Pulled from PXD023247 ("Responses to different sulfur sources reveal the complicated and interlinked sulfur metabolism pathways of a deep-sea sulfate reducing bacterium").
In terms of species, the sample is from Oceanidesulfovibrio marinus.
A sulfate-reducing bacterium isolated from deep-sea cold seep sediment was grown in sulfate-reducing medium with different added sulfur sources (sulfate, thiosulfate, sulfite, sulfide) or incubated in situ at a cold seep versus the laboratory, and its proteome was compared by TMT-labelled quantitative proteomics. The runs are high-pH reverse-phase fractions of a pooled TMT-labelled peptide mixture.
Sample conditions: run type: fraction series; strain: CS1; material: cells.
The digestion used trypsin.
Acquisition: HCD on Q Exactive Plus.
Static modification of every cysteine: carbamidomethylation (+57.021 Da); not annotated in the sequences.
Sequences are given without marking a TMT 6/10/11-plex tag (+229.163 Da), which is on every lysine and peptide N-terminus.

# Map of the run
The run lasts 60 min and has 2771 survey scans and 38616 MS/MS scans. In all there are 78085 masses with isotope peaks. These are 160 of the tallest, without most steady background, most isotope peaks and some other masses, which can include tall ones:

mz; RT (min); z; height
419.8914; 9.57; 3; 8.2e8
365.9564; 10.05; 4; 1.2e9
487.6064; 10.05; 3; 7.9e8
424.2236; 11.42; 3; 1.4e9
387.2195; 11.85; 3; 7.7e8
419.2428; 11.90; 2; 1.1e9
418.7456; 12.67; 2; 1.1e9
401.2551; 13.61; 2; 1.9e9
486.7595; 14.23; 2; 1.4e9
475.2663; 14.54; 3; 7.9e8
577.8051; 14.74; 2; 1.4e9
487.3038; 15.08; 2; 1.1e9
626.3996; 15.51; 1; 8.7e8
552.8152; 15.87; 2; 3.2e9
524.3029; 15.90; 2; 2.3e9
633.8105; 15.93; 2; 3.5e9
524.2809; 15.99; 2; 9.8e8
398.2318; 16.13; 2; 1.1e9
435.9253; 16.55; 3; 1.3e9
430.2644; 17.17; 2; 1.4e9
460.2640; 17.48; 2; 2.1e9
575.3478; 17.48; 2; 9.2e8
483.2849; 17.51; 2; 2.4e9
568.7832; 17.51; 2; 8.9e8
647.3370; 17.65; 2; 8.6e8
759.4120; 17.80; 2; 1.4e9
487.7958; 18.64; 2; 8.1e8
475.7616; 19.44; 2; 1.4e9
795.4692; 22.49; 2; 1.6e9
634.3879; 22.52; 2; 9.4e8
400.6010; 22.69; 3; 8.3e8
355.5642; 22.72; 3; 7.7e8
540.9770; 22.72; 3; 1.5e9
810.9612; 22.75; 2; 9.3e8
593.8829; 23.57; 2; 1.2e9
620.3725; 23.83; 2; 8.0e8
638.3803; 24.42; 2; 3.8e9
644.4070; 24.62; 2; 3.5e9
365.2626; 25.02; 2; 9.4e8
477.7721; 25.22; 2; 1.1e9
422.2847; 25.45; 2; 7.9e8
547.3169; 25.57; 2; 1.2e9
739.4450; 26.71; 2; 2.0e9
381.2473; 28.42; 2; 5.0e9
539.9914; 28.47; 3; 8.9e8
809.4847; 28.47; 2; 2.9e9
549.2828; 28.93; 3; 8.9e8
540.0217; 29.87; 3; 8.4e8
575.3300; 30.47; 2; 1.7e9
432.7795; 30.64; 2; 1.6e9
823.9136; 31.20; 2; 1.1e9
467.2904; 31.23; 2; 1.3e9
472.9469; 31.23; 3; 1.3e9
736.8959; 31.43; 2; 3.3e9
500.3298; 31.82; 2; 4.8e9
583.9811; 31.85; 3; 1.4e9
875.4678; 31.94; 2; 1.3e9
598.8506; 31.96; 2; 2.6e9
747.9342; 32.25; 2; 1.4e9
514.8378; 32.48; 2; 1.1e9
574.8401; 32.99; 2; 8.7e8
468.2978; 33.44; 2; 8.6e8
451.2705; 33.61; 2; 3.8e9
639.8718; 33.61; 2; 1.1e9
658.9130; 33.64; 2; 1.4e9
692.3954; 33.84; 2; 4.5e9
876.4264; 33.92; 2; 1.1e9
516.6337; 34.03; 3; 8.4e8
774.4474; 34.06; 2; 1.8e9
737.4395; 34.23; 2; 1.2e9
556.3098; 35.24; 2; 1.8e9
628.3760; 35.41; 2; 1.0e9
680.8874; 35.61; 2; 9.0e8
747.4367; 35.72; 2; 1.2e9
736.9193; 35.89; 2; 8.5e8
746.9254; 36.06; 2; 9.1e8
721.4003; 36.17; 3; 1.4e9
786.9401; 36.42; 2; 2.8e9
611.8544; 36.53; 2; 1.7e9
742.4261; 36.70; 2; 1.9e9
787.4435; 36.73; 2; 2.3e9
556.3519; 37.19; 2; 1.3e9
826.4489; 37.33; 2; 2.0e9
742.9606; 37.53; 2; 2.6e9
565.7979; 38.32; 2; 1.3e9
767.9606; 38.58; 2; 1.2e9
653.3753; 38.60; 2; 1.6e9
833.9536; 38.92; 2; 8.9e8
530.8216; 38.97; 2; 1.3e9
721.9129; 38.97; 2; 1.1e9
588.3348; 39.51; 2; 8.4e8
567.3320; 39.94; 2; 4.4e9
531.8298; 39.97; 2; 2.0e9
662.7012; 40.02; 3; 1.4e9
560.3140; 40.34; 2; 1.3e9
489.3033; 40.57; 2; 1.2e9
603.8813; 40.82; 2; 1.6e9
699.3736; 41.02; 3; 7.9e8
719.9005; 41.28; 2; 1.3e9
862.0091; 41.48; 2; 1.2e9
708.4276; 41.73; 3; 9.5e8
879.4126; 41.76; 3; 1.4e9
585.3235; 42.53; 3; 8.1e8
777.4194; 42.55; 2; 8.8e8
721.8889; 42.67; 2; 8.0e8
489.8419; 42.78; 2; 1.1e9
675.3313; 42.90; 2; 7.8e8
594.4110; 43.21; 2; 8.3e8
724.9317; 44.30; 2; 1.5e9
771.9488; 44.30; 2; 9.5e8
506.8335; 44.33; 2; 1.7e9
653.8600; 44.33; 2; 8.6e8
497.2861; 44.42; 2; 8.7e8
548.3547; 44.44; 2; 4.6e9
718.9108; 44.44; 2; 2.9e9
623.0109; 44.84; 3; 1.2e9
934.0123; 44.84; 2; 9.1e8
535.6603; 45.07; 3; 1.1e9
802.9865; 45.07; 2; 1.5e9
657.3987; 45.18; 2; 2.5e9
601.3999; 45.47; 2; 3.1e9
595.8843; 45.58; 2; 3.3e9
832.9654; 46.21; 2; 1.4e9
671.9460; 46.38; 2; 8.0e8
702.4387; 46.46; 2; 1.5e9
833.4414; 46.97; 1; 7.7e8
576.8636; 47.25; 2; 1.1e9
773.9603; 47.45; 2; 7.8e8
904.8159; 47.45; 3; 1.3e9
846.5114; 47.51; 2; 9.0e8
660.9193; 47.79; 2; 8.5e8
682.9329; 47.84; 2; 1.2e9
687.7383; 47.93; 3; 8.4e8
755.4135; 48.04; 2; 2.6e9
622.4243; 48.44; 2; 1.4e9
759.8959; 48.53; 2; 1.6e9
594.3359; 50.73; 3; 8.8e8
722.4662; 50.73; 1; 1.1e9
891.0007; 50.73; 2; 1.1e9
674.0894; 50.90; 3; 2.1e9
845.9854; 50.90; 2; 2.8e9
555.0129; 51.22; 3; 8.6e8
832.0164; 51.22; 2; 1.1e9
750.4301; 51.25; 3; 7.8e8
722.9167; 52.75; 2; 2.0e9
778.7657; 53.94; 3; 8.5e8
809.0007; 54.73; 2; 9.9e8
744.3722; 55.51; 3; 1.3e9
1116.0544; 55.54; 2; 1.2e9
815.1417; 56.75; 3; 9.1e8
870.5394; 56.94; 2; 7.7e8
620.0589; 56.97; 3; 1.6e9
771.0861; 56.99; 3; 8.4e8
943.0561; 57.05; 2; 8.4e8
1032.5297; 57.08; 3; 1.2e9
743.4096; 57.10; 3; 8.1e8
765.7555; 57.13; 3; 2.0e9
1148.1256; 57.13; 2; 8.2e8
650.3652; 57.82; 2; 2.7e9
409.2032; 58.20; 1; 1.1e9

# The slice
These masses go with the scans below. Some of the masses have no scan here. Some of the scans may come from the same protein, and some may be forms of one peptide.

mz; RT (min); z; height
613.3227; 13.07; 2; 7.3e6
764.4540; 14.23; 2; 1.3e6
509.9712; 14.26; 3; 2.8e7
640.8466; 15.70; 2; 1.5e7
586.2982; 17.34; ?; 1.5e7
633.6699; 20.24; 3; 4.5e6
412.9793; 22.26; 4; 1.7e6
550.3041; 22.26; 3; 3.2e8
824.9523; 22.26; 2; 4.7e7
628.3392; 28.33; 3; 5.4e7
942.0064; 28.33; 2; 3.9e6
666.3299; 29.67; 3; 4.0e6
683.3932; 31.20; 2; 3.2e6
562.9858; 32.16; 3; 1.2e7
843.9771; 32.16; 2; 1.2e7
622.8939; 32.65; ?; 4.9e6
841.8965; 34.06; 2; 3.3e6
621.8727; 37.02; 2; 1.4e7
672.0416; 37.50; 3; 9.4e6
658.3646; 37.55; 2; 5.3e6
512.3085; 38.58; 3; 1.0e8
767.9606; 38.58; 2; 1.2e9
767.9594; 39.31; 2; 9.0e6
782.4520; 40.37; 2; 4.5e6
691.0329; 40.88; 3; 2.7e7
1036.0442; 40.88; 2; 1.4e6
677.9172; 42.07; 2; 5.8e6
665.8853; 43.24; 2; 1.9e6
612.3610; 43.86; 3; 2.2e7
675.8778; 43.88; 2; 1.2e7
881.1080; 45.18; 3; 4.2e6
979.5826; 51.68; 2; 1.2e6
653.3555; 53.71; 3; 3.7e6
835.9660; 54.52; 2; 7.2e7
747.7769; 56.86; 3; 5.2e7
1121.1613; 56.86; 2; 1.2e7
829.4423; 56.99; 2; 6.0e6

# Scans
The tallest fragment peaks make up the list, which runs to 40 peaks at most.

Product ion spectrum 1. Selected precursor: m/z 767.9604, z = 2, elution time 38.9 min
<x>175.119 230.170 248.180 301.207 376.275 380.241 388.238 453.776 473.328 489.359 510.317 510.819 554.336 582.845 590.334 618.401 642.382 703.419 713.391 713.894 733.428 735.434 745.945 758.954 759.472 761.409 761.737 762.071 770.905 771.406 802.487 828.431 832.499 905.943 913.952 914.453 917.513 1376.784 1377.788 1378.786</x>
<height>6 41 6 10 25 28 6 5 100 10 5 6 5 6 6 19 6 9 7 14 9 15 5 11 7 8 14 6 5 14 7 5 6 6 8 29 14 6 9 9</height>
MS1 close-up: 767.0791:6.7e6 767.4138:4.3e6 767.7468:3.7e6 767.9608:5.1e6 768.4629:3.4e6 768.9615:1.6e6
Suggested sequence: ASTTLVDELK
How sure: firm, 99%
Source protein: Ribosome-recycling factor (frr, A0A6P1ZM55)
Fragment assignments: y1 = 376.275 | y2 = 489.359 | y3 = 618.401 | y4 = 733.428 | y5 = 832.499 | b1 = 301.207 | b2 = 388.238 | b4 = 590.334 | b5 = 703.419 | b6 = 802.487 | b7 = 917.513 | precursor-H2O 2+ = 758.954 | intact tag = 230.170

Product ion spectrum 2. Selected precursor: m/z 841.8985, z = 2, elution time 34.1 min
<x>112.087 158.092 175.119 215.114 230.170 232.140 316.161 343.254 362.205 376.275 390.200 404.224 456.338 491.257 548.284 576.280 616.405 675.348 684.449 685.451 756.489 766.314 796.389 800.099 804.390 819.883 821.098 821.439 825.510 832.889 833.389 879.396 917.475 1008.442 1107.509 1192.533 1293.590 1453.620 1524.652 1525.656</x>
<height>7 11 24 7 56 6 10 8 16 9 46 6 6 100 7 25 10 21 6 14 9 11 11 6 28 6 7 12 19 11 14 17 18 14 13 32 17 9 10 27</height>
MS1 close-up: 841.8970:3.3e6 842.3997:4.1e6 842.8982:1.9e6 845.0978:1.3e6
Suggested sequence: CWVEICDSATGR
How sure: firm, 99%
Source protein: Phenylacetate--CoA ligase (E8L03_04180, A0ABX6NNG0)
Fragment assignments: y1 = 175.119 | y2 = 232.140 | y4 = 404.224 | y5 = 491.257 | y7 = 766.314 | y8 = 879.396 | y9 = 1008.442 | y10 = 1107.509 | y11 = 1293.590 | b1 = 390.200 | b2 = 576.280 | b3 = 675.348 | b4 = 804.390 | b5 = 917.475 | b7 = 1192.533 | y1-NH3 = 158.092 | y2-NH3 = 215.114 | y3-NH3 = 316.161 | a1 = 362.205 | a2 = 548.284 | precursor-H2O 2+ = 832.889 | precursor-NH3 2+ = 833.389 | immonium R-NH3 = 112.087 | intact tag = 230.170

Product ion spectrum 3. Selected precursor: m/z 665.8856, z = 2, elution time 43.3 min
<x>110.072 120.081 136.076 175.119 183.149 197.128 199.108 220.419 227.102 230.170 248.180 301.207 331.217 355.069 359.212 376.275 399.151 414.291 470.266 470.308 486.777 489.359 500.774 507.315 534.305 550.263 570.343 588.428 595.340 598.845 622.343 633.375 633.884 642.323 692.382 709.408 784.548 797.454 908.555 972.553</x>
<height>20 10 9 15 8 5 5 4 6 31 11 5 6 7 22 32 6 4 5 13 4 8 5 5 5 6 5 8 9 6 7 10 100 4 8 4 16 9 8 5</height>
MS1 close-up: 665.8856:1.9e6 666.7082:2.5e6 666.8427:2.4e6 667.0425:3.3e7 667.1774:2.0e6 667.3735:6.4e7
Suggested sequence: EPIIDM(ox)LVR
How sure: good, 90%
Source protein: U32 family peptidase (E8L03_19440, A0ABX6NJX4)
Fragment assignments: y1 = 175.119 | y4 = 534.305 | y8 = 972.553 | y8 2+ = 486.777 | b1 = 359.212 | b5 = 797.454 | y4-CH4SO = 470.308 | y8-CH4SO = 908.555 | a1 = 331.217 | precursor-CH4SO 2+ = 633.884 | intact tag = 230.170

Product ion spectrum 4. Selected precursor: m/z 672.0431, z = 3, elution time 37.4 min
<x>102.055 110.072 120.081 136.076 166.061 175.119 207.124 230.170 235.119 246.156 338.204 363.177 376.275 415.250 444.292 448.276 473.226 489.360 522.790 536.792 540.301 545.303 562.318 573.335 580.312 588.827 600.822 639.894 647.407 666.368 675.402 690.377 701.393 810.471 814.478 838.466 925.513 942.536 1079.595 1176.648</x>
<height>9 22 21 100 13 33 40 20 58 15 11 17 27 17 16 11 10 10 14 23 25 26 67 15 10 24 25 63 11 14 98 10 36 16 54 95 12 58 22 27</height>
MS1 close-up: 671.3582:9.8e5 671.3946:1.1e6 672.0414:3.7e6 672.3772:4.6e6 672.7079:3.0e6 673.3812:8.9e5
Suggested sequence: GQFLYPHQIQEVVAR
How sure: firm, 99%
Source protein: Phenylacetate--CoA ligase (E8L03_04180, A0ABX6NNG0)
Fragment assignments: y1 = 175.119 | y2 = 246.156 | y4 = 444.292 | y5 = 573.335 | y6 = 701.393 | y7 = 814.478 | y8 = 942.536 | y9 = 1079.595 | y9 2+ = 540.301 | y10 = 1176.648 | y10 2+ = 588.827 | b2 = 415.250 | b3 = 562.318 | b4 = 675.402 | b5 = 838.466 | b7 2+ = 536.792 | b8 2+ = 600.822 | y8-NH3 = 925.513 | y10-NH3 2+ = 580.312 | a4 = 647.407 | a5 = 810.471 | precursor-NH3 3+ = 666.368 | internal PH-CO = 207.124 | internal PH = 235.119 | internal PHQ = 363.177 | immonium E = 102.055 | immonium H = 110.072 | immonium F = 120.081 | immonium Y = 136.076 | intact tag = 230.170

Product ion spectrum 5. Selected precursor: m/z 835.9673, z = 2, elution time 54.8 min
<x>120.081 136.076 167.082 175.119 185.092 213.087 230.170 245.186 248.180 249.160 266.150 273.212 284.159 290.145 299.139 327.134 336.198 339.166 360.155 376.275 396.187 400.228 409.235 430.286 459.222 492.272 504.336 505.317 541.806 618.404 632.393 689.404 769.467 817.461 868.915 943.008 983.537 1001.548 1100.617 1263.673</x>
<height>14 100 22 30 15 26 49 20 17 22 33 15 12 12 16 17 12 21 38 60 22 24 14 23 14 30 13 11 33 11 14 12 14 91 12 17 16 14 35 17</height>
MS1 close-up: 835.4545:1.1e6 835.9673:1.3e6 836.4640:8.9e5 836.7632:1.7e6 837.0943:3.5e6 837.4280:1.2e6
Suggested sequence: TSLGTQPSVYYII
How sure: good, 85%
Source protein: 4Fe-4S dicluster domain-containing protein (E8L03_20395, A0ABX6NLN1)
Fragment assignments: y2 = 245.186 | b5 = 689.404 | b6 = 817.461 | b8 = 1001.548 | b9 = 1100.617 | b10 = 1263.673 | b8-H2O = 983.537 | internal PSV-H2O = 266.150 | internal PSV = 284.159 | immonium Y = 136.076 | intact tag = 230.170

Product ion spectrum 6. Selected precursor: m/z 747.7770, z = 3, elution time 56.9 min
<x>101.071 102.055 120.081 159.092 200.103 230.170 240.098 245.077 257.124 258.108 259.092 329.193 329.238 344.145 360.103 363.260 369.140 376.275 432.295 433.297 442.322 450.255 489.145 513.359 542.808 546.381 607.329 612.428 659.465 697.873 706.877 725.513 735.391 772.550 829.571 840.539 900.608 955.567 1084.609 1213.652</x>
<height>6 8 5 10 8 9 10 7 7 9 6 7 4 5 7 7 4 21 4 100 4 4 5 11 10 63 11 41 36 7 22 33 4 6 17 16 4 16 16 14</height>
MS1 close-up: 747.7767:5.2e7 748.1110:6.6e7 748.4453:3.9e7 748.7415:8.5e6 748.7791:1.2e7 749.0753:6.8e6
Suggested sequence: VLAVIDDEEQAGLLIGK
How sure: firm, 99%
Source protein: RNA-binding protein KhpB (khpB, A0A6P1ZNG0)
Fragment assignments: y1 = 376.275 | y2 = 433.297 | y3 = 546.381 | y4 = 659.465 | y5 = 772.550 | y6 = 829.571 | y7 = 900.608 | b1 = 329.238 | b2 = 442.322 | b3 = 513.359 | b4 = 612.428 | b5 = 725.513 | b6 = 840.539 | b7 = 955.567 | b8 = 1084.609 | b9 = 1213.652 | internal QA = 200.103 | internal EQ-H2O = 240.098 | internal DE = 245.077 | internal QAG = 257.124 | internal EQ = 258.108 | internal EE = 259.092 | internal IDD = 344.145 | internal DDE = 360.103 | internal DDEE = 489.145 | immonium Q = 101.071 | immonium E = 102.055 | intact tag = 230.170

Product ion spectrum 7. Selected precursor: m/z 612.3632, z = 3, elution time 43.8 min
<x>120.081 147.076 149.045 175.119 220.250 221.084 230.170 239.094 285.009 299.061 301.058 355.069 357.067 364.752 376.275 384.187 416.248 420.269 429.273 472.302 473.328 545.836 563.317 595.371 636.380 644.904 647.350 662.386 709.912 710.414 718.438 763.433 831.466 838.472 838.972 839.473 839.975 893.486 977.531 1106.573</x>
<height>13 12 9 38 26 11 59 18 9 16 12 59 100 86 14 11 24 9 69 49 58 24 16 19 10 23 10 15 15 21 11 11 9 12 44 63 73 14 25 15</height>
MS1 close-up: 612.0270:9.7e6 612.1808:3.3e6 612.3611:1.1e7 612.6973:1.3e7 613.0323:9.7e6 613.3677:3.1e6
Suggested sequence: WFVTVDEVRPK isolated at M+1
How sure: firm, 99%
Source protein: U32 family peptidase (E8L03_19440, A0ABX6NJX4)
Fragment assignments: y1 = 376.275 | y2 = 473.328 | y4 2+ = 364.752 | y5 2+ = 429.273 | y9 2+ = 636.380 | y10 2+ = 709.912 | b1 = 416.248 | b2 = 563.317 | b3 = 662.386 | b4 = 763.433 | b6 = 977.531 | b7 = 1106.573 | y5-H2O 2+ = 420.269 | immonium F = 120.081 | intact tag = 230.170 | y10 2+ iso1 = 710.414

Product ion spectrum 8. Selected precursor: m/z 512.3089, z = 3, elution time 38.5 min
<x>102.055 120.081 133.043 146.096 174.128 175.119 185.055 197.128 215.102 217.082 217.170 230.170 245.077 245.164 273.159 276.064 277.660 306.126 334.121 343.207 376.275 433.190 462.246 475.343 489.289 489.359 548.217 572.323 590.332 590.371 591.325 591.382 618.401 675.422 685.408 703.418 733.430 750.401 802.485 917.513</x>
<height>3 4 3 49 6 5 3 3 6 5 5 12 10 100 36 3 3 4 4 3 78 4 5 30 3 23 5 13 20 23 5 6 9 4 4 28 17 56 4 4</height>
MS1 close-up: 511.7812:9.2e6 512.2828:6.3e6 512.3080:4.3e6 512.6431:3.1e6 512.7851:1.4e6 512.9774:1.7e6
Same neutral mass as scan 1, at another charge and at about the same time. Recurring here: that scan's b4, b5, b6, b7, y1, y2, y3 and y4.
Suggested sequence: ASTTLVDELK
How sure: firm, 99%
Source protein: Ribosome-recycling factor (frr, A0A6P1ZM55)
Fragment assignments: y1 = 376.275 | y2 = 489.359 | y3 = 618.401 | y4 = 733.430 | b3 = 489.289 | b4 = 590.332 | b5 = 703.418 | b6 = 802.485 | b7 = 917.513 | b4-H2O = 572.323 | b5-H2O = 685.408 | a5 = 675.422 | immonium E = 102.055 | intact tag = 230.170

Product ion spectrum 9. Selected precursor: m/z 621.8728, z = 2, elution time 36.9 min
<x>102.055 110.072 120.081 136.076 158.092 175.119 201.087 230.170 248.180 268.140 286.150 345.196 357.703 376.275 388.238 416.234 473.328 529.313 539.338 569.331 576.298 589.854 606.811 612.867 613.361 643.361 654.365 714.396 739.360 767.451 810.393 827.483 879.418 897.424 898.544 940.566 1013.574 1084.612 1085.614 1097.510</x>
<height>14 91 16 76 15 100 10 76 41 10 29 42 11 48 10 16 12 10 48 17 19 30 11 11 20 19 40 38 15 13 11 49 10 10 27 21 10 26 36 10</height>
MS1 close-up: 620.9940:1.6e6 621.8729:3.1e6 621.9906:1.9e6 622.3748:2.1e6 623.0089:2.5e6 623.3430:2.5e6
Suggested sequence: DALNALIQR
How sure: firm, 99%
Source protein: Uncharacterized protein (DQK91_04160, A0A6P1ZL78)
Fragment assignments: y1 = 175.119 | y8 = 898.544 | b1 = 345.196 | b2 = 416.234 | b3 = 529.313 | b4 = 643.361 | b5 = 714.396 | b6 = 827.483 | b7 = 940.566 | y1-NH3 = 158.092 | y2-NH3 = 286.150 | a2 = 388.238 | precursor-H2O 2+ = 612.867 | precursor-NH3 2+ = 613.361 | intact tag = 230.170

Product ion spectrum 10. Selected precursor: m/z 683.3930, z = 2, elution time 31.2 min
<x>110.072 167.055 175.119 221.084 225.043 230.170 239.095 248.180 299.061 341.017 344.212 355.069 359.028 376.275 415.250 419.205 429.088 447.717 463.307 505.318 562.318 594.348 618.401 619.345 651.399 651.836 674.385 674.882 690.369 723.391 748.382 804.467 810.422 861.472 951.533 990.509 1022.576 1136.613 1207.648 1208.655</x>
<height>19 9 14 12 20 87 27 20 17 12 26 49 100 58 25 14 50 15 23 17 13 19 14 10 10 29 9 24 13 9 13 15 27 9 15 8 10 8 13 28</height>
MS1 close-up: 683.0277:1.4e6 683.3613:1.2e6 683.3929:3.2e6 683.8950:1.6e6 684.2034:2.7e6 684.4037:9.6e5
Suggested sequence: NAFGEIEK
How sure: firm, 99%
Source protein: Ribosome-recycling factor (frr, A0A6P1ZM55)
Fragment assignments: y1 = 376.275 | y2 = 505.318 | y3 = 618.401 | y5 = 804.467 | y6 = 951.533 | y7 = 1022.576 | b1 = 344.212 | b2 = 415.250 | b3 = 562.318 | b4 = 619.345 | b5 = 748.382 | b6 = 861.472 | b7 = 990.509 | precursor-H2O 2+ = 674.385 | precursor-NH3 2+ = 674.882 | intact tag = 230.170

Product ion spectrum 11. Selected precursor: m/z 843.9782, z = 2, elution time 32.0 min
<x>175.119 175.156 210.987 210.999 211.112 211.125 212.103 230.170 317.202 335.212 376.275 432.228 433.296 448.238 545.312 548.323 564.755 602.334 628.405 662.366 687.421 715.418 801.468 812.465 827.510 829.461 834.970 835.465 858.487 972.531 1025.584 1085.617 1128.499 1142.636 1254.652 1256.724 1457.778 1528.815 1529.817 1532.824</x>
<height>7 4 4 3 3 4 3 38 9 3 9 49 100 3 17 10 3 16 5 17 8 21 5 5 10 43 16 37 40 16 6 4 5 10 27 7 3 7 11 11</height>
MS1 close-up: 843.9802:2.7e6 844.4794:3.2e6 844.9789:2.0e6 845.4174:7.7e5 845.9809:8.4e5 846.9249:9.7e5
Suggested sequence: SDLGLNPVNDGK
How sure: firm, 99%
Source protein: Ribosome-recycling factor (frr, A0A6P1ZM55)
Fragment assignments: y1 = 376.275 | y2 = 433.296 | y3 = 548.323 | y4 = 662.366 | y6 = 858.487 | y7 = 972.531 | y8 = 1085.617 | y9 = 1142.636 | b1 = 317.202 | b2 = 432.228 | b3 = 545.312 | b4 = 602.334 | b5 = 715.418 | b6 = 829.461 | b8 = 1025.584 | b10 = 1254.652 | a5 = 687.421 | a6 = 801.468 | precursor-H2O 2+ = 834.970 | precursor-NH3 2+ = 835.465 | internal NP = 212.103 | intact tag = 230.170

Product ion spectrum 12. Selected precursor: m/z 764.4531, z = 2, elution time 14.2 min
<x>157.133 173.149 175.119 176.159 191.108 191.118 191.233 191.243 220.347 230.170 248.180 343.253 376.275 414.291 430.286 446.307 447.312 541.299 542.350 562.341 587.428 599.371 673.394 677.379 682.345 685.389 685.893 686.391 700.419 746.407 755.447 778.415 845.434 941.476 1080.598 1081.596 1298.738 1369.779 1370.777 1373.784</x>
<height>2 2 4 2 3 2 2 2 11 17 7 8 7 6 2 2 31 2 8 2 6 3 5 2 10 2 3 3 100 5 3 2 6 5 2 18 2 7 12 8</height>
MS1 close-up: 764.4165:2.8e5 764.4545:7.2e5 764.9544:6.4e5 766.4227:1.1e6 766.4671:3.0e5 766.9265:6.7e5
Suggested sequence: KYSEDAK
How sure: firm, 99%
Source protein: Ribosome-recycling factor (frr, A0A6P1ZM55)
Fragment assignments: y1 = 376.275 | y2 = 447.312 | y3 = 562.341 | y5 = 778.415 | y6 = 941.476 | b1 = 587.428 | b5 = 1081.596 | b5 2+ = 541.299 | y2-NH3 = 430.286 | precursor-H2O 2+ = 755.447 | intact tag = 230.170

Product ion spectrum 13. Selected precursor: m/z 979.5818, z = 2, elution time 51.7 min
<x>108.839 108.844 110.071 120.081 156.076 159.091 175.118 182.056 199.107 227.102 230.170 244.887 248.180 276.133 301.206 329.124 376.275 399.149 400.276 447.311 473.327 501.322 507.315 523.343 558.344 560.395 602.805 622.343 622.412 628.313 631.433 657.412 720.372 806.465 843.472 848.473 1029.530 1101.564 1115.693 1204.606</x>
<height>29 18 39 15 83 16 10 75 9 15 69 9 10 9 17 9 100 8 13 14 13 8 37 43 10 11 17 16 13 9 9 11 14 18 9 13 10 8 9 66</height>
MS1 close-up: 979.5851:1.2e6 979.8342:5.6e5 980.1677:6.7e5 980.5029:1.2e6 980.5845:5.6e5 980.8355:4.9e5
Suggested sequence: AVTGVADEEILALAK
How sure: firm, 99%
Source protein: Peptidoglycan-binding protein (E8L03_08185, A0ABX6NGM5)
Fragment assignments: y1 = 376.275 | y2 = 447.311 | y3 = 560.395 | y4 = 631.433 | y8 = 1115.693 | b1 = 301.206 | b2 = 400.276 | b3 = 501.322 | b4 = 558.344 | b5 = 657.412 | b7 = 843.472 | b9 = 1101.564 | a3 = 473.327 | intact tag = 230.170

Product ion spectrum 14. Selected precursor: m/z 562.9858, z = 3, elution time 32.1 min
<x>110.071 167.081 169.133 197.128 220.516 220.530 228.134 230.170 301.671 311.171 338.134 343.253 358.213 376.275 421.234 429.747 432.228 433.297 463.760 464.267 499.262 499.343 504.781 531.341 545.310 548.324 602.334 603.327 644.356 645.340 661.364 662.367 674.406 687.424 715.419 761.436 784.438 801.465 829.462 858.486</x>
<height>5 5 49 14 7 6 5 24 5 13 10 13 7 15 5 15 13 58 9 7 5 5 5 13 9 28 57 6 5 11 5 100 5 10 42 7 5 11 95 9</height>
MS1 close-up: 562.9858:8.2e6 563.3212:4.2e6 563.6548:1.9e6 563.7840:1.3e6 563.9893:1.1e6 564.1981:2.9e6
The same neutral mass as scan 11, in a different charge state and at about the same time. Shared peaks include scan 11's b4, b5, b6, y1, y2, y3, y4 and y6.
Suggested sequence: SDLGLNPVNDGK
How sure: firm, 99%
Source protein: Ribosome-recycling factor (frr, A0A6P1ZM55)
Fragment assignments: y1 = 376.275 | y2 = 433.297 | y3 = 548.324 | y4 = 662.367 | y5 = 761.436 | y6 = 858.486 | y6 2+ = 429.747 | b2 = 432.228 | b3 = 545.310 | b4 = 602.334 | b5 = 715.419 | b6 = 829.462 | y4-H2O = 644.356 | y4-NH3 = 645.340 | y6-NH3 2+ = 421.234 | a5 = 687.424 | a6 = 801.465 | internal PV-CO = 169.133 | internal PV = 197.128 | internal LN = 228.134 | internal NPV = 311.171 | intact tag = 230.170

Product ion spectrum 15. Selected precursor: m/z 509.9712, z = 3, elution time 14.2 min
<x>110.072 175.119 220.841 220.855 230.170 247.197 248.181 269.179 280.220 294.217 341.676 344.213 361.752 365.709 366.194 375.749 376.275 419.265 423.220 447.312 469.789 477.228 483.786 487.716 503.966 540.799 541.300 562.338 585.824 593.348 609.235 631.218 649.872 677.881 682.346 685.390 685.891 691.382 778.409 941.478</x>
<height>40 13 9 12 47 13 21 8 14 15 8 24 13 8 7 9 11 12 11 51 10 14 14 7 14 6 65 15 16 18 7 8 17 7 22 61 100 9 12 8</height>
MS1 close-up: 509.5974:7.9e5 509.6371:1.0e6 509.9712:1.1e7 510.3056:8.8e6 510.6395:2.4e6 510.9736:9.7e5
The same neutral mass as scan 12, in a different charge state and at about the same time. Shared peaks include scan 12's b5 2+, y1, y2, y3, y5 and y6.
Suggested sequence: KYSEDAK
How sure: firm, 99%
Source protein: Ribosome-recycling factor (frr, A0A6P1ZM55)
Fragment assignments: y1 = 376.275 | y2 = 447.312 | y3 = 562.338 | y4 = 691.382 | y5 = 778.409 | y6 = 941.478 | b1 2+ = 294.217 | b2 2+ = 375.749 | b3 2+ = 419.265 | b4 2+ = 483.786 | b5 2+ = 541.300 | precursor-H2O 3+ = 503.966 | intact tag = 230.170

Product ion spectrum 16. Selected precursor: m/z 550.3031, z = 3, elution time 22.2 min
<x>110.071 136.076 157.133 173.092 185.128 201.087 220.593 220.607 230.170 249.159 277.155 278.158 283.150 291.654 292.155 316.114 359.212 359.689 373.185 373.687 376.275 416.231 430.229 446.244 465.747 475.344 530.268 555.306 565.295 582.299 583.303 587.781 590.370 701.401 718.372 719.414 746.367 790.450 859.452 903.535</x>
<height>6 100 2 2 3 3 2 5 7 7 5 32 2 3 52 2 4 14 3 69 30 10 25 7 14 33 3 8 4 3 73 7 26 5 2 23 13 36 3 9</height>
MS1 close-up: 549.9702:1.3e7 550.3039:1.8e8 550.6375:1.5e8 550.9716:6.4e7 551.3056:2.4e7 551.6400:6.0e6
Suggested sequence: ESHYLAEDVK
How sure: firm, 99%
Source protein: 4Fe-4S dicluster domain-containing protein (E8L03_20395, A0ABX6NLN1)
Fragment assignments: y1 = 376.275 | y2 = 475.344 | y3 = 590.370 | y4 = 719.414 | y5 = 790.450 | y6 = 903.535 | b1 = 359.212 | b2 = 446.244 | b3 = 583.303 | b3 2+ = 292.155 | b4 = 746.367 | b4 2+ = 373.687 | b5 = 859.452 | b5 2+ = 430.229 | b6 2+ = 465.747 | b7 2+ = 530.268 | b8 2+ = 587.781 | y4-H2O = 701.401 | b3-H2O = 565.295 | b3-H2O 2+ = 283.150 | a3 = 555.306 | a4 = 718.372 | internal LA-CO = 157.133 | internal AE-CO = 173.092 | internal LA = 185.128 | internal AE = 201.087 | internal YL-CO = 249.159 | internal YL = 277.155 | internal AED = 316.114 | immonium H = 110.071 | immonium Y = 136.076 | intact tag = 230.170

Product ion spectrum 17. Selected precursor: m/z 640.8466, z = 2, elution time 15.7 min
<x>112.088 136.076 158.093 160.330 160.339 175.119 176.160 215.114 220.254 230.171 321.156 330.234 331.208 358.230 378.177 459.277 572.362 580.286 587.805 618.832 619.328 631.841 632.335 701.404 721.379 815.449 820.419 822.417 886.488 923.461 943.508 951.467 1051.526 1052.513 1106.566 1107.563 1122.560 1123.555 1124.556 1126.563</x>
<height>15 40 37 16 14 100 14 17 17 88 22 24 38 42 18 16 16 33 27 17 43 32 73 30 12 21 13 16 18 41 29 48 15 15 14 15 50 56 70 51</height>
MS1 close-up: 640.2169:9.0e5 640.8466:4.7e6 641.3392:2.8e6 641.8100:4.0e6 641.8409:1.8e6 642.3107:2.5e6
Suggested sequence: QTLENAGYR
How sure: firm, 99%
Source protein: U32 family peptidase (E8L03_19440, A0ABX6NJX4)
Fragment assignments: y1 = 175.119 | y5 = 580.286 | y7 = 822.417 | y8 = 923.461 | b1 = 358.230 | b2 = 459.277 | b3 = 572.362 | b4 = 701.404 | b5 = 815.449 | b6 = 886.488 | b7 = 943.508 | b8 = 1106.566 | y1-NH3 = 158.093 | y2-NH3 = 321.156 | y3-NH3 = 378.177 | a1 = 330.234 | precursor-H2O 2+ = 631.841 | precursor-NH3 2+ = 632.335 | immonium R-NH3 = 112.088 | immonium Y = 136.076 | intact tag = 230.171 | b8 iso1 = 1107.563

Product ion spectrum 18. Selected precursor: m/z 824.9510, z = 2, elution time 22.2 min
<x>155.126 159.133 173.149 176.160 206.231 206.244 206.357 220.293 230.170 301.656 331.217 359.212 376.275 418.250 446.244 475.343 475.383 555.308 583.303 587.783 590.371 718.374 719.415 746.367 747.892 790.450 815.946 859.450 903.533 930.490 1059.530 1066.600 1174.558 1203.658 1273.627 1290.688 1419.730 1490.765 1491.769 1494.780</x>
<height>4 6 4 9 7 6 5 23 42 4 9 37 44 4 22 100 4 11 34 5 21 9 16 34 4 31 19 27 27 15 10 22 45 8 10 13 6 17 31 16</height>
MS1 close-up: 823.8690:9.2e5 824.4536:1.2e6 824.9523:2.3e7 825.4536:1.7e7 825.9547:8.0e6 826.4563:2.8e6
The same neutral mass as scan 16, at another charge and at about the same time. Shared peaks include that scan's b5, b8 2+, y1, y2, y3, y4, y5 and y6.
Suggested sequence: ESHYLAEDVK
How sure: firm, 99%
Source protein: 4Fe-4S dicluster domain-containing protein (E8L03_20395, A0ABX6NLN1)
Fragment assignments: y1 = 376.275 | y2 = 475.343 | y3 = 590.371 | y4 = 719.415 | y5 = 790.450 | y6 = 903.533 | y7 = 1066.600 | y8 = 1203.658 | y9 = 1290.688 | b1 = 359.212 | b2 = 446.244 | b3 = 583.303 | b4 = 746.367 | b5 = 859.450 | b6 = 930.490 | b7 = 1059.530 | b8 = 1174.558 | b8 2+ = 587.783 | b9 = 1273.627 | a1 = 331.217 | a2 = 418.250 | a3 = 555.308 | a4 = 718.374 | precursor-H2O 2+ = 815.946 | intact tag = 230.170

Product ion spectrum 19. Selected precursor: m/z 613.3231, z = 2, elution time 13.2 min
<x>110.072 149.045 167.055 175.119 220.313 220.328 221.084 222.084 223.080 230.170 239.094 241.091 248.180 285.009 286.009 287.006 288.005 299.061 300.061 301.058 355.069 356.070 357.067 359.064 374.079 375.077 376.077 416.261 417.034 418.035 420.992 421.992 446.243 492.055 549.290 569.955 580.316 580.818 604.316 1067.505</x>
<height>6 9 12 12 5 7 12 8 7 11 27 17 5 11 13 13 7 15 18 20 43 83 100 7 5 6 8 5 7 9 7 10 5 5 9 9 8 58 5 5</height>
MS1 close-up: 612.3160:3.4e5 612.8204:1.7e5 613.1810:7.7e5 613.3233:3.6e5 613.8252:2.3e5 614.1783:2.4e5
Suggested sequence: TDYVAANSR
How sure: good, 90%
Source protein: Nitronate monooxygenase (E8L03_19820, A0ABX6NMT6)
Fragment assignments: y1 = 175.119 | b2 = 446.243 | precursor-H2O 2+ = 604.316 | intact tag = 230.170

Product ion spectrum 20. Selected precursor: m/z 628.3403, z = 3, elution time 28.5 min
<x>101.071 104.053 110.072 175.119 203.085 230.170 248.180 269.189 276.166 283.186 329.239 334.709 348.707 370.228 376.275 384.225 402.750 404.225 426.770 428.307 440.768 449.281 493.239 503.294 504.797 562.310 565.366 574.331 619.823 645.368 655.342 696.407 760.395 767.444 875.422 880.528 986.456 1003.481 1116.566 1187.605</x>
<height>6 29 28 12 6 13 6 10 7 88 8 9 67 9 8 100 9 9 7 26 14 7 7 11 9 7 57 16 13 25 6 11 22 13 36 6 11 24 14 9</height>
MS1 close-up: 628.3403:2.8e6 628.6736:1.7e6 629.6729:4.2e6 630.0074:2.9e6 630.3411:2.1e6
Suggested sequence: VVHMALQDDAAVQTR
How sure: firm, 99%
Source protein: RNA-binding protein KhpB (khpB, A0A6P1ZNG0)
Fragment assignments: y1 = 175.119 | y2 = 276.166 | y3 = 404.225 | y4 = 503.294 | y5 = 574.331 | y6 = 645.368 | y7 = 760.395 | y8 = 875.422 | y9 = 1003.481 | y10 = 1116.566 | y11 = 1187.605 | b1 = 329.239 | b2 = 428.307 | b3 = 565.366 | b3 2+ = 283.186 | b4 = 696.407 | b4 2+ = 348.707 | b5 = 767.444 | b5 2+ = 384.225 | b6 = 880.528 | b6 2+ = 440.768 | b7 2+ = 504.797 | b8 2+ = 562.310 | b9 2+ = 619.823 | b10 2+ = 655.342 | y9-NH3 = 986.456 | y9-H2O 2+ = 493.239 | internal MA = 203.085 | immonium Q = 101.071 | immonium M = 104.053 | immonium H = 110.072 | intact tag = 230.170

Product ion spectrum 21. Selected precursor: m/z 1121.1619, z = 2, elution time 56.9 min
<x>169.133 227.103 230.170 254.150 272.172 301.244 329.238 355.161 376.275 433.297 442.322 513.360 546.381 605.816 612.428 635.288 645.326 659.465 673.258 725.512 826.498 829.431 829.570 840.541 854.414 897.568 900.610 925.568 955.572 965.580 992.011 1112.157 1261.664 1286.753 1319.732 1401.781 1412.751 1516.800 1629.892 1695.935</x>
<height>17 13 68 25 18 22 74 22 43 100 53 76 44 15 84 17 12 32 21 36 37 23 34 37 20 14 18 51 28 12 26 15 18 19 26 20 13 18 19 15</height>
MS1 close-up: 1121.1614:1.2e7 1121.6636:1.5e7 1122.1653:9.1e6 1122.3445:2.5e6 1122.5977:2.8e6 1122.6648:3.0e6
The same neutral mass as scan 6, in a different charge state and at about the same time. The peaks in common include scan 6's b6, b7, y1, y2, y3, y4, y6 and y7.
Suggested sequence: VLAVIDDEEQAGLLIGK
How sure: firm, 99%
Source protein: RNA-binding protein KhpB (khpB, A0A6P1ZNG0)
Fragment assignments: y1 = 376.275 | y2 = 433.297 | y3 = 546.381 | y4 = 659.465 | y6 = 829.570 | y7 = 900.610 | y10 = 1286.753 | y11 = 1401.781 | y12 = 1516.800 | y13 = 1629.892 | b1 = 329.238 | b2 = 442.322 | b3 = 513.360 | b4 = 612.428 | b5 = 725.512 | b6 = 840.541 | b7 = 955.572 | b11 = 1412.751 | b14 = 1695.935 | a1 = 301.244 | precursor-H2O 2+ = 1112.157 | intact tag = 230.170

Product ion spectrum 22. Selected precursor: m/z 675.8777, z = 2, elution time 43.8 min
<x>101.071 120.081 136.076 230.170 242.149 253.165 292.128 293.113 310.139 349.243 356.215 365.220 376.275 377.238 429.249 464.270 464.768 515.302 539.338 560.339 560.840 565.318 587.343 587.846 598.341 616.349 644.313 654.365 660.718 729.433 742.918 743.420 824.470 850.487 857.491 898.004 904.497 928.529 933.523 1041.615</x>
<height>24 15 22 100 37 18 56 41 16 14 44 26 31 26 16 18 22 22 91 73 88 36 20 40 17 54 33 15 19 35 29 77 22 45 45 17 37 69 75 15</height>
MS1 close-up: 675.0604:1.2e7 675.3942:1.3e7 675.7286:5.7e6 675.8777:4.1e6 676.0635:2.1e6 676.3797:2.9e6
Suggested sequence: EGVTLQALQY
How sure: firm, 99%
Source protein: RNA-binding protein KhpB (khpB, A0A6P1ZNG0)
Fragment assignments: y2 = 310.139 | b3 = 515.302 | b4 = 616.349 | b5 = 729.433 | b6 = 857.491 | b7 = 928.529 | b8 = 1041.615 | y2-H2O = 292.128 | y2-NH3 = 293.113 | b4-H2O = 598.341 | immonium Q = 101.071 | immonium Y = 136.076 | intact tag = 230.170

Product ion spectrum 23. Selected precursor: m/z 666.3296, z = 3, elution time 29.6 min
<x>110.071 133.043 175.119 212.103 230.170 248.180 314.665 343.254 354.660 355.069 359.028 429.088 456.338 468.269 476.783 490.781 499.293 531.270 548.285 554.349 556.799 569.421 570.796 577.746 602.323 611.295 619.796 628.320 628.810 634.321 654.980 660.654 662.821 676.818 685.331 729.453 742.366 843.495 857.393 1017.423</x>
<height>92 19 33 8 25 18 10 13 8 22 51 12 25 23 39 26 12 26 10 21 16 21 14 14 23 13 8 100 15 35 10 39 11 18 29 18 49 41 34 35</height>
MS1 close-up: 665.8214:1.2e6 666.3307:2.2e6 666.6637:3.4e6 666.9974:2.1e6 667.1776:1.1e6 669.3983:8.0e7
Suggested sequence: LLLCNHCDNPPCVR
How sure: firm, 99%
Source protein: 4Fe-4S dicluster domain-containing protein (E8L03_20395, A0ABX6NLN1)
Fragment assignments: y1 = 175.119 | y4 = 531.270 | y5 = 628.320 | y5 2+ = 314.665 | y6 = 742.366 | y7 = 857.393 | y8 = 1017.423 | y9 2+ = 577.746 | b1 = 343.254 | b2 = 456.338 | b3 = 569.421 | b4 = 729.453 | b5 = 843.495 | b6 2+ = 490.781 | b7 2+ = 570.796 | b9 2+ = 685.331 | y5-NH3 = 611.295 | b8-NH3 2+ = 619.796 | b9-NH3 2+ = 676.818 | precursor-NH3 3+ = 660.654 | internal NP = 212.103 | immonium H = 110.071 | immonium C(cam) = 133.043 | intact tag = 230.170

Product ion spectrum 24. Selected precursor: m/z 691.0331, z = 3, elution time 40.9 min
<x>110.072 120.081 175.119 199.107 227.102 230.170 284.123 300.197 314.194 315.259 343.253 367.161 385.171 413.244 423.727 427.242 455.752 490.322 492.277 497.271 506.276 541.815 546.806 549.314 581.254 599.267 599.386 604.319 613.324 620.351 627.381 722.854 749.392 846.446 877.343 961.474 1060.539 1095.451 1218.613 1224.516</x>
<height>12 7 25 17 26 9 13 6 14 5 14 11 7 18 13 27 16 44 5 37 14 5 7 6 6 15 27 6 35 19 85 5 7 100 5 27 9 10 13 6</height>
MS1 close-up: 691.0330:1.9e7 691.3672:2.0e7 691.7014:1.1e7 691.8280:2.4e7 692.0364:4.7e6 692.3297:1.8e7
Suggested sequence: LFHPEGTVDPEAFQVR
How sure: firm, 99%
Source protein: Phenylacetate--CoA ligase (E8L03_04180, A0ABX6NNG0)
Fragment assignments: y1 = 175.119 | y4 = 549.314 | y5 = 620.351 | y6 = 749.392 | y7 = 846.446 | y7 2+ = 423.727 | y8 = 961.474 | y9 = 1060.539 | y11 = 1218.613 | y13 2+ = 722.854 | b1 = 343.253 | b2 = 490.322 | b3 = 627.381 | b3 2+ = 314.194 | b5 2+ = 427.242 | b6 2+ = 455.752 | b7 2+ = 506.276 | b9 2+ = 613.324 | b7-H2O 2+ = 497.271 | b8-H2O 2+ = 546.806 | b9-H2O 2+ = 604.319 | a1 = 315.259 | a3 = 599.386 | internal PE-CO = 199.107 | internal PE = 227.102 | internal PEG = 284.123 | internal PEGT = 385.171 | internal PEGTVD = 599.267 | immonium H = 110.072 | immonium F = 120.081 | intact tag = 230.170

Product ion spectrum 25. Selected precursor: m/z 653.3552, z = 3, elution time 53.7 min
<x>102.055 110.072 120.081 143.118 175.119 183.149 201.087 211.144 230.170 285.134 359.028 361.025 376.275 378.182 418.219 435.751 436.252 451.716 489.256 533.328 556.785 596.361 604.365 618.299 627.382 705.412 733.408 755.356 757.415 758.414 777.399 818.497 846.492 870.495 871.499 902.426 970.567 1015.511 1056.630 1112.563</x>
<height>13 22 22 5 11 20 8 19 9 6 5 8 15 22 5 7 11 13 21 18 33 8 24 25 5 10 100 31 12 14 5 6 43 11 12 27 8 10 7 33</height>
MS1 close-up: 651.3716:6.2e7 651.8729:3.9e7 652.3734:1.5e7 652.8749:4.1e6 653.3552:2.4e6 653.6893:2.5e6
Suggested sequence: FGVAEIPLFHEAGWR
How sure: firm, 99%
Source protein: Dephospho-CoA kinase (coaE, A0ABX6NB21)
Fragment assignments: y1 = 175.119 | y3 = 418.219 | y4 = 489.256 | y5 = 618.299 | y6 = 755.356 | y6 2+ = 378.182 | y7 = 902.426 | y7 2+ = 451.716 | y8 = 1015.511 | y9 = 1112.563 | y9 2+ = 556.785 | b3 = 533.328 | b4 = 604.365 | b5 = 733.408 | b6 = 846.492 | b8 = 1056.630 | a5 = 705.412 | a6 = 818.497 | internal IP-CO = 183.149 | internal AE = 201.087 | internal IP = 211.144 | internal FH = 285.134 | immonium E = 102.055 | immonium H = 110.072 | immonium F = 120.081 | intact tag = 230.170

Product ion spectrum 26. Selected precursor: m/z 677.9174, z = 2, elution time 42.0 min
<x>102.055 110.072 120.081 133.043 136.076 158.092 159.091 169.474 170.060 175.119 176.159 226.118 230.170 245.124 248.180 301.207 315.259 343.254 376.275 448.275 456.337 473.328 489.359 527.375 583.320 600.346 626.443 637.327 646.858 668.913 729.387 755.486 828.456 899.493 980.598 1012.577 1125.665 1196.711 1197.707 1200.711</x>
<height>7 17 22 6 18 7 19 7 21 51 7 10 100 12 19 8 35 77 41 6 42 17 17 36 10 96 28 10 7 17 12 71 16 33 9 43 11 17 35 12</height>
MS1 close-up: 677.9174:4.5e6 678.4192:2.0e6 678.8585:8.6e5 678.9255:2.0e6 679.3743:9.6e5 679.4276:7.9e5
Suggested sequence: LLAVEPGALSR
How sure: firm, 99%
Source protein: Phenylacetate--CoA ligase (E8L03_04180, A0ABX6NNG0)
Fragment assignments: y1 = 175.119 | y6 = 600.346 | y7 = 729.387 | y8 = 828.456 | y9 = 899.493 | y10 = 1012.577 | b1 = 343.254 | b2 = 456.337 | b3 = 527.375 | b4 = 626.443 | b5 = 755.486 | b8 = 980.598 | y1-NH3 = 158.092 | y2-NH3 = 245.124 | y6-NH3 = 583.320 | a1 = 315.259 | precursor-H2O 2+ = 668.913 | internal PGA = 226.118 | immonium E = 102.055 | intact tag = 230.170

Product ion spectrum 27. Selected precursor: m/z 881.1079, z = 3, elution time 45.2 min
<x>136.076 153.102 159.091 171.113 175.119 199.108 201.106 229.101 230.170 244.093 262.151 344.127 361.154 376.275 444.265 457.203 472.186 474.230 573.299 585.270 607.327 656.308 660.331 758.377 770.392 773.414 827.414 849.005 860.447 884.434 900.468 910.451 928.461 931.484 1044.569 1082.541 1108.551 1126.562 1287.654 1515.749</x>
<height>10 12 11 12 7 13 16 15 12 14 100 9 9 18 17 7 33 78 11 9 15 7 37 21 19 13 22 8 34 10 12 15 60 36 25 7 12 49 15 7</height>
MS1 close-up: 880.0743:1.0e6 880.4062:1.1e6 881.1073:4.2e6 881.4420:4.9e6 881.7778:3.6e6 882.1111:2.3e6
Suggested sequence: VDYYGTPTPMN(deam)QLASISVPDSR
How sure: fair, 80%
Alternatives: VDYYGTPTPMNQ(deam)LASISVPDSR, speculative, 20%
Source protein: Ribosome-recycling factor (frr, A0A6P1ZM55)
Fragment assignments for the leading candidate: y1 = 175.119 | y2 = 262.151 | y4 = 474.230 | y5 = 573.299 | y6 = 660.331 | y7 = 773.414 | y8 = 860.447 | y9 = 931.484 | y10 = 1044.569 | y12 = 1287.654 | y14 = 1515.749 | y14 2+ = 758.377 | b2 = 444.265 | b3 = 607.327 | b4 = 770.392 | b5 = 827.414 | b6 = 928.461 | b8 = 1126.562 | y4-NH3 = 457.203 | b6-H2O = 910.451 | b8-H2O = 1108.551 | a6 = 900.468 | internal TP-CO = 171.113 | internal TP = 199.108 | internal PM-CO = 201.106 | internal PM = 229.101 | internal N(deam)Q = 244.093 | internal PMN(deam) = 344.127 | internal PMN(deam)Q = 472.186 | internal PMN(deam)QL = 585.270 | internal PMN(deam)QLA = 656.308 | immonium Y = 136.076 | intact tag = 230.170

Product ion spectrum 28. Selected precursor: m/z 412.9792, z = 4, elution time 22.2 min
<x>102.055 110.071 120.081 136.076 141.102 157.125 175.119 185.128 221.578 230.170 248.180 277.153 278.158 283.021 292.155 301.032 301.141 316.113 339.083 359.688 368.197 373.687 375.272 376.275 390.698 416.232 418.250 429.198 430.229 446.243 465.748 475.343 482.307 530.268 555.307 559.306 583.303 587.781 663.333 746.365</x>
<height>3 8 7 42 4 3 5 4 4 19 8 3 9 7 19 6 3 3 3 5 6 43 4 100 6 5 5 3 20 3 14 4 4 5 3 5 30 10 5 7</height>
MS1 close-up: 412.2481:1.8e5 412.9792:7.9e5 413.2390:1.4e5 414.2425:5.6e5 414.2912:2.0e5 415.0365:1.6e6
The same neutral mass as scan 16, in a different charge state and at about the same time. The peaks in common include that scan's b4, b4 2+, b5 2+, b6 2+, b7 2+, b8 2+, y1 and y2.
Suggested sequence: ESHYLAEDVK
How sure: firm, 99%
Source protein: 4Fe-4S dicluster domain-containing protein (E8L03_20395, A0ABX6NLN1)
Fragment assignments: y1 = 376.275 | y2 = 475.343 | b2 = 446.243 | b3 = 583.303 | b3 2+ = 292.155 | b4 = 746.365 | b4 2+ = 373.687 | b5 2+ = 430.229 | b6 2+ = 465.748 | b7 2+ = 530.268 | b8 2+ = 587.781 | a2 = 418.250 | a3 = 555.307 | internal LA = 185.128 | internal YL = 277.153 | internal AED = 316.113 | internal LAED = 429.198 | immonium E = 102.055 | immonium H = 110.071 | immonium Y = 136.076 | intact tag = 230.170

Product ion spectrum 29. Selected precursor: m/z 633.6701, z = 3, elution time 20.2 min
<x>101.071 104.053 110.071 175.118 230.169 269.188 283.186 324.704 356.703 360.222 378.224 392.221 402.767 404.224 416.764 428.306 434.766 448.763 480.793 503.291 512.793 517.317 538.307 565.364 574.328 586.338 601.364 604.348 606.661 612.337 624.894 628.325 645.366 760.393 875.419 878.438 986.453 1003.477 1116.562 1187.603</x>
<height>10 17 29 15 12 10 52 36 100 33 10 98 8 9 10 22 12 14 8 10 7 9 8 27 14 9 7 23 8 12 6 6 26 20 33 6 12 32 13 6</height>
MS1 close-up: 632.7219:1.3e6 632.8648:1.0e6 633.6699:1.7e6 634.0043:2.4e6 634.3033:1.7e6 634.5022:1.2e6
Compared with scan 20, the neutral mass is about 15.99 Da heavier. Recurring here: that scan's y4, y5, y6, y7, y8, y9, y10 and y11. Shifted by that mass, divided by the ion's charge: that scan's b4 2+ to 356.703, b5 2+ to 392.221, b6 2+ to 448.763, b7 2+ to 512.793.
Suggested sequence: VVHM(ox)ALQDDAAVQTR
How sure: firm, 99%
Source protein: RNA-binding protein KhpB (khpB, A0A6P1ZNG0)
Fragment assignments: y1 = 175.118 | y3 = 404.224 | y4 = 503.291 | y5 = 574.328 | y6 = 645.366 | y7 = 760.393 | y8 = 875.419 | y9 = 1003.477 | y10 = 1116.562 | y11 = 1187.603 | b2 = 428.306 | b3 = 565.364 | b3 2+ = 283.186 | b4 2+ = 356.703 | b5 2+ = 392.221 | b6 2+ = 448.763 | b7 2+ = 512.793 | y9-NH3 = 986.453 | precursor-CH4SO 3+ = 612.337 | immonium Q = 101.071 | immonium M = 104.053 | immonium H = 110.071 | intact tag = 230.169

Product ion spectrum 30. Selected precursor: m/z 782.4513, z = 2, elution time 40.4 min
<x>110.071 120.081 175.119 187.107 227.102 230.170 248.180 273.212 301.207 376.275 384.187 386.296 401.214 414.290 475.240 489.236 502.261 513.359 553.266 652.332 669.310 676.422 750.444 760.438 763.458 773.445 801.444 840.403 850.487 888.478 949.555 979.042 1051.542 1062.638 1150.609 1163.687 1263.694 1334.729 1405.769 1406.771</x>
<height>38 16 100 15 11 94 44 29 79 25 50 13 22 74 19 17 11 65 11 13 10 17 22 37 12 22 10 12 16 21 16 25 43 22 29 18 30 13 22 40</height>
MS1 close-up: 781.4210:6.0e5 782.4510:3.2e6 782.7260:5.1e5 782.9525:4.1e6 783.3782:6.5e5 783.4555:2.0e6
Suggested sequence: ALVYSSVLTPER
How sure: firm, 99%
Source protein: Peptidoglycan-binding protein (E8L03_08185, A0ABX6NGM5)
Fragment assignments: y1 = 175.119 | y3 = 401.214 | y4 = 502.261 | y7 = 801.444 | y8 = 888.478 | y9 = 1051.542 | y10 = 1150.609 | y11 = 1263.694 | b1 = 301.207 | b2 = 414.290 | b3 = 513.359 | b4 = 676.422 | b5 = 763.458 | b6 = 850.487 | b7 = 949.555 | b8 = 1062.638 | b9 = 1163.687 | y3-NH3 = 384.187 | a1 = 273.212 | a2 = 386.296 | precursor-H2O 2+ = 773.445 | internal SV = 187.107 | internal PE = 227.102 | intact tag = 230.170

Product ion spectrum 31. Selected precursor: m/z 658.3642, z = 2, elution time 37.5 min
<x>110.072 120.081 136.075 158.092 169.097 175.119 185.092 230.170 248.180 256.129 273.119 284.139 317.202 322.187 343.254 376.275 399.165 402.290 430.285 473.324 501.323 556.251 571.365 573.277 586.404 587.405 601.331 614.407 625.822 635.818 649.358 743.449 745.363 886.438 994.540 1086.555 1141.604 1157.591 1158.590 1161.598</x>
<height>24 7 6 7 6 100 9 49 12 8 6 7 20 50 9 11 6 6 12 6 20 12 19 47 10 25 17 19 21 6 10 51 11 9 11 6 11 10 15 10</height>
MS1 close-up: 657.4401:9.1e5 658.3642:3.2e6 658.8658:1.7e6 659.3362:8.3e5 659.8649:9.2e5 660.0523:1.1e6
Suggested sequence: SIAIQ(deam)PWDR
How sure: firm, 99%
Source protein: Ribosome-recycling factor (frr, A0A6P1ZM55)
Fragment assignments: y1 = 175.119 | y4 = 573.277 | y7 = 886.438 | b1 = 317.202 | b2 = 430.285 | b3 = 501.323 | b4 = 614.407 | b5 = 743.449 | b8 = 1141.604 | y1-NH3 = 158.092 | y2-NH3 = 273.119 | y4-NH3 = 556.251 | a2 = 402.290 | a3 = 473.324 | precursor-H2O 2+ = 649.358 | internal PW = 284.139 | internal PWD = 399.165 | intact tag = 230.170

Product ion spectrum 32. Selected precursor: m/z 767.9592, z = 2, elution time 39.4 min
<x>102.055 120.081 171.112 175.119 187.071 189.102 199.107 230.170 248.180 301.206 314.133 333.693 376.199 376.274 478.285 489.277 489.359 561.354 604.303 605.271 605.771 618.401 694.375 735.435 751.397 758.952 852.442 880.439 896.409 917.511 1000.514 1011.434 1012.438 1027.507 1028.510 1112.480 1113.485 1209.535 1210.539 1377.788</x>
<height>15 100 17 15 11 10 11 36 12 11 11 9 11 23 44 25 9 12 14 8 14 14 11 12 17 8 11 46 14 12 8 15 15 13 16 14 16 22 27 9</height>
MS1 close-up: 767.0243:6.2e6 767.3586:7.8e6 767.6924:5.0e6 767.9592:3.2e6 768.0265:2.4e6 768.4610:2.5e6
Same neutral mass as scan 8, at another charge. Shared peaks include that scan's b7, y1, y2 and y3.
Suggested sequence: ASTTLVDELK
How sure: good, 90%
Source protein: Ribosome-recycling factor (frr, A0A6P1ZM55)
Fragment assignments: y1 = 376.274 | y2 = 489.359 | y3 = 618.401 | b1 = 301.206 | b7 = 917.511 | precursor-H2O 2+ = 758.952 | immonium E = 102.055 | intact tag = 230.170

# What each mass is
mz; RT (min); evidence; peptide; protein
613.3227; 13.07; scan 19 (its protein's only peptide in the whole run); TDYVAANSR; Nitronate monooxygenase (A0ABX6NMT6) (rests on one peptide)
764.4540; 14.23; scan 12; KYSEDAK; frr
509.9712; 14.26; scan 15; KYSEDAK; frr
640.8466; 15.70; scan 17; QTLENAGYR; U32 family peptidase (A0ABX6NJX4)
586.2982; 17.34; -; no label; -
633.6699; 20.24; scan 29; VVHM(ox)ALQDDAAVQTR; khpB
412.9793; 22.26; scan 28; ESHYLAEDVK; 4Fe-4S dicluster domain-containing protein (A0ABX6NLN1)
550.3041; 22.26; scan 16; ESHYLAEDVK; 4Fe-4S dicluster domain-containing protein (A0ABX6NLN1)
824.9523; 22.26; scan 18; ESHYLAEDVK; 4Fe-4S dicluster domain-containing protein (A0ABX6NLN1)
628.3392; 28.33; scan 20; VVHMALQDDAAVQTR; khpB
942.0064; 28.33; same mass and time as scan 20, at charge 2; VVHMALQDDAAVQTR; khpB
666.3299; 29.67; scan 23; LLLCNHCDNPPCVR; 4Fe-4S dicluster domain-containing protein (A0ABX6NLN1)
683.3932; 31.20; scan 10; NAFGEIEK; frr
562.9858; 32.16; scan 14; SDLGLNPVNDGK; frr
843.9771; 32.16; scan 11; SDLGLNPVNDGK; frr
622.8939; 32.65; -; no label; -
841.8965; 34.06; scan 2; CWVEICDSATGR; Phenylacetate--CoA ligase (A0ABX6NNG0)
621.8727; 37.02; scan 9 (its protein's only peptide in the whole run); DALNALIQR; Uncharacterized protein (A0A6P1ZL78) (rests on one peptide)
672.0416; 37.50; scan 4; GQFLYPHQIQEVVAR; Phenylacetate--CoA ligase (A0ABX6NNG0)
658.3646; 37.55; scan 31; SIAIQ(deam)PWDR; frr
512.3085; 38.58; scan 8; ASTTLVDELK; frr
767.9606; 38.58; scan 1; ASTTLVDELK; frr
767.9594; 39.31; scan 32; ASTTLVDELK; frr
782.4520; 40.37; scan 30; ALVYSSVLTPER; Peptidoglycan-binding protein (A0ABX6NGM5)
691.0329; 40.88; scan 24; LFHPEGTVDPEAFQVR; Phenylacetate--CoA ligase (A0ABX6NNG0)
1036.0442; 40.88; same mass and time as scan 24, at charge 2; LFHPEGTVDPEAFQVR; Phenylacetate--CoA ligase (A0ABX6NNG0)
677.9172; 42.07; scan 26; LLAVEPGALSR; Phenylacetate--CoA ligase (A0ABX6NNG0)
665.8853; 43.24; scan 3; EPIIDM(ox)LVR; U32 family peptidase (A0ABX6NJX4)
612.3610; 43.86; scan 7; WFVTVDEVRPK isolated at M+1; U32 family peptidase (A0ABX6NJX4)
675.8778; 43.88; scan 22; EGVTLQALQY; khpB
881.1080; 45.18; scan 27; VDYYGTPTPMN(deam)QLASISVPDSR (site uncertain); frr
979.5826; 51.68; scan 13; AVTGVADEEILALAK; Peptidoglycan-binding protein (A0ABX6NGM5)
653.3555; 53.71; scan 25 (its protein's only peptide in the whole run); FGVAEIPLFHEAGWR; coaE (rests on one peptide)
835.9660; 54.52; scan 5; TSLGTQPSVYYII; 4Fe-4S dicluster domain-containing protein (A0ABX6NLN1)
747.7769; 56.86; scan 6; VLAVIDDEEQAGLLIGK; khpB
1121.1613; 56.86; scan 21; VLAVIDDEEQAGLLIGK; khpB
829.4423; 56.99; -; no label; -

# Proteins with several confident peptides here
- Scans 1, 8, 10, 11, 12, 14, 15, 27, 31 and 32: 6 peptides of Ribosome-recycling factor (frr, A0A6P1ZM55). These scans cover residues 31-79, 84-95 and 118-124 of its 184 residues.
- Scans 2, 4, 24 and 26: 4 peptides of Phenylacetate--CoA ligase (E8L03_04180, A0ABX6NNG0). These scans cover residues 40-50, 216-227, 288-302 and 326-341 of its 374 residues.
- Scans 3, 7 and 17: 3 peptides of U32 family peptidase (E8L03_19440, A0ABX6NJX4). These scans cover residues 488-496 and 700-719 of its 737 residues.
- Scans 5, 16, 18, 23 and 28: 3 peptides of 4Fe-4S dicluster domain-containing protein (E8L03_20395, A0ABX6NLN1). These scans cover residues 111-120, 125-138 and 254-266 of its 266 residues.
- Scans 6, 20, 21, 22 and 29: 3 peptides of RNA-binding protein KhpB (khpB, A0A6P1ZNG0). These scans cover residues 96-122 and 183-197 of its 420 residues.
- Scans 13 and 30: 2 peptides of Peptidoglycan-binding protein (E8L03_08185, A0ABX6NGM5). These scans cover residues 129-143 and 160-171 of its 377 residues.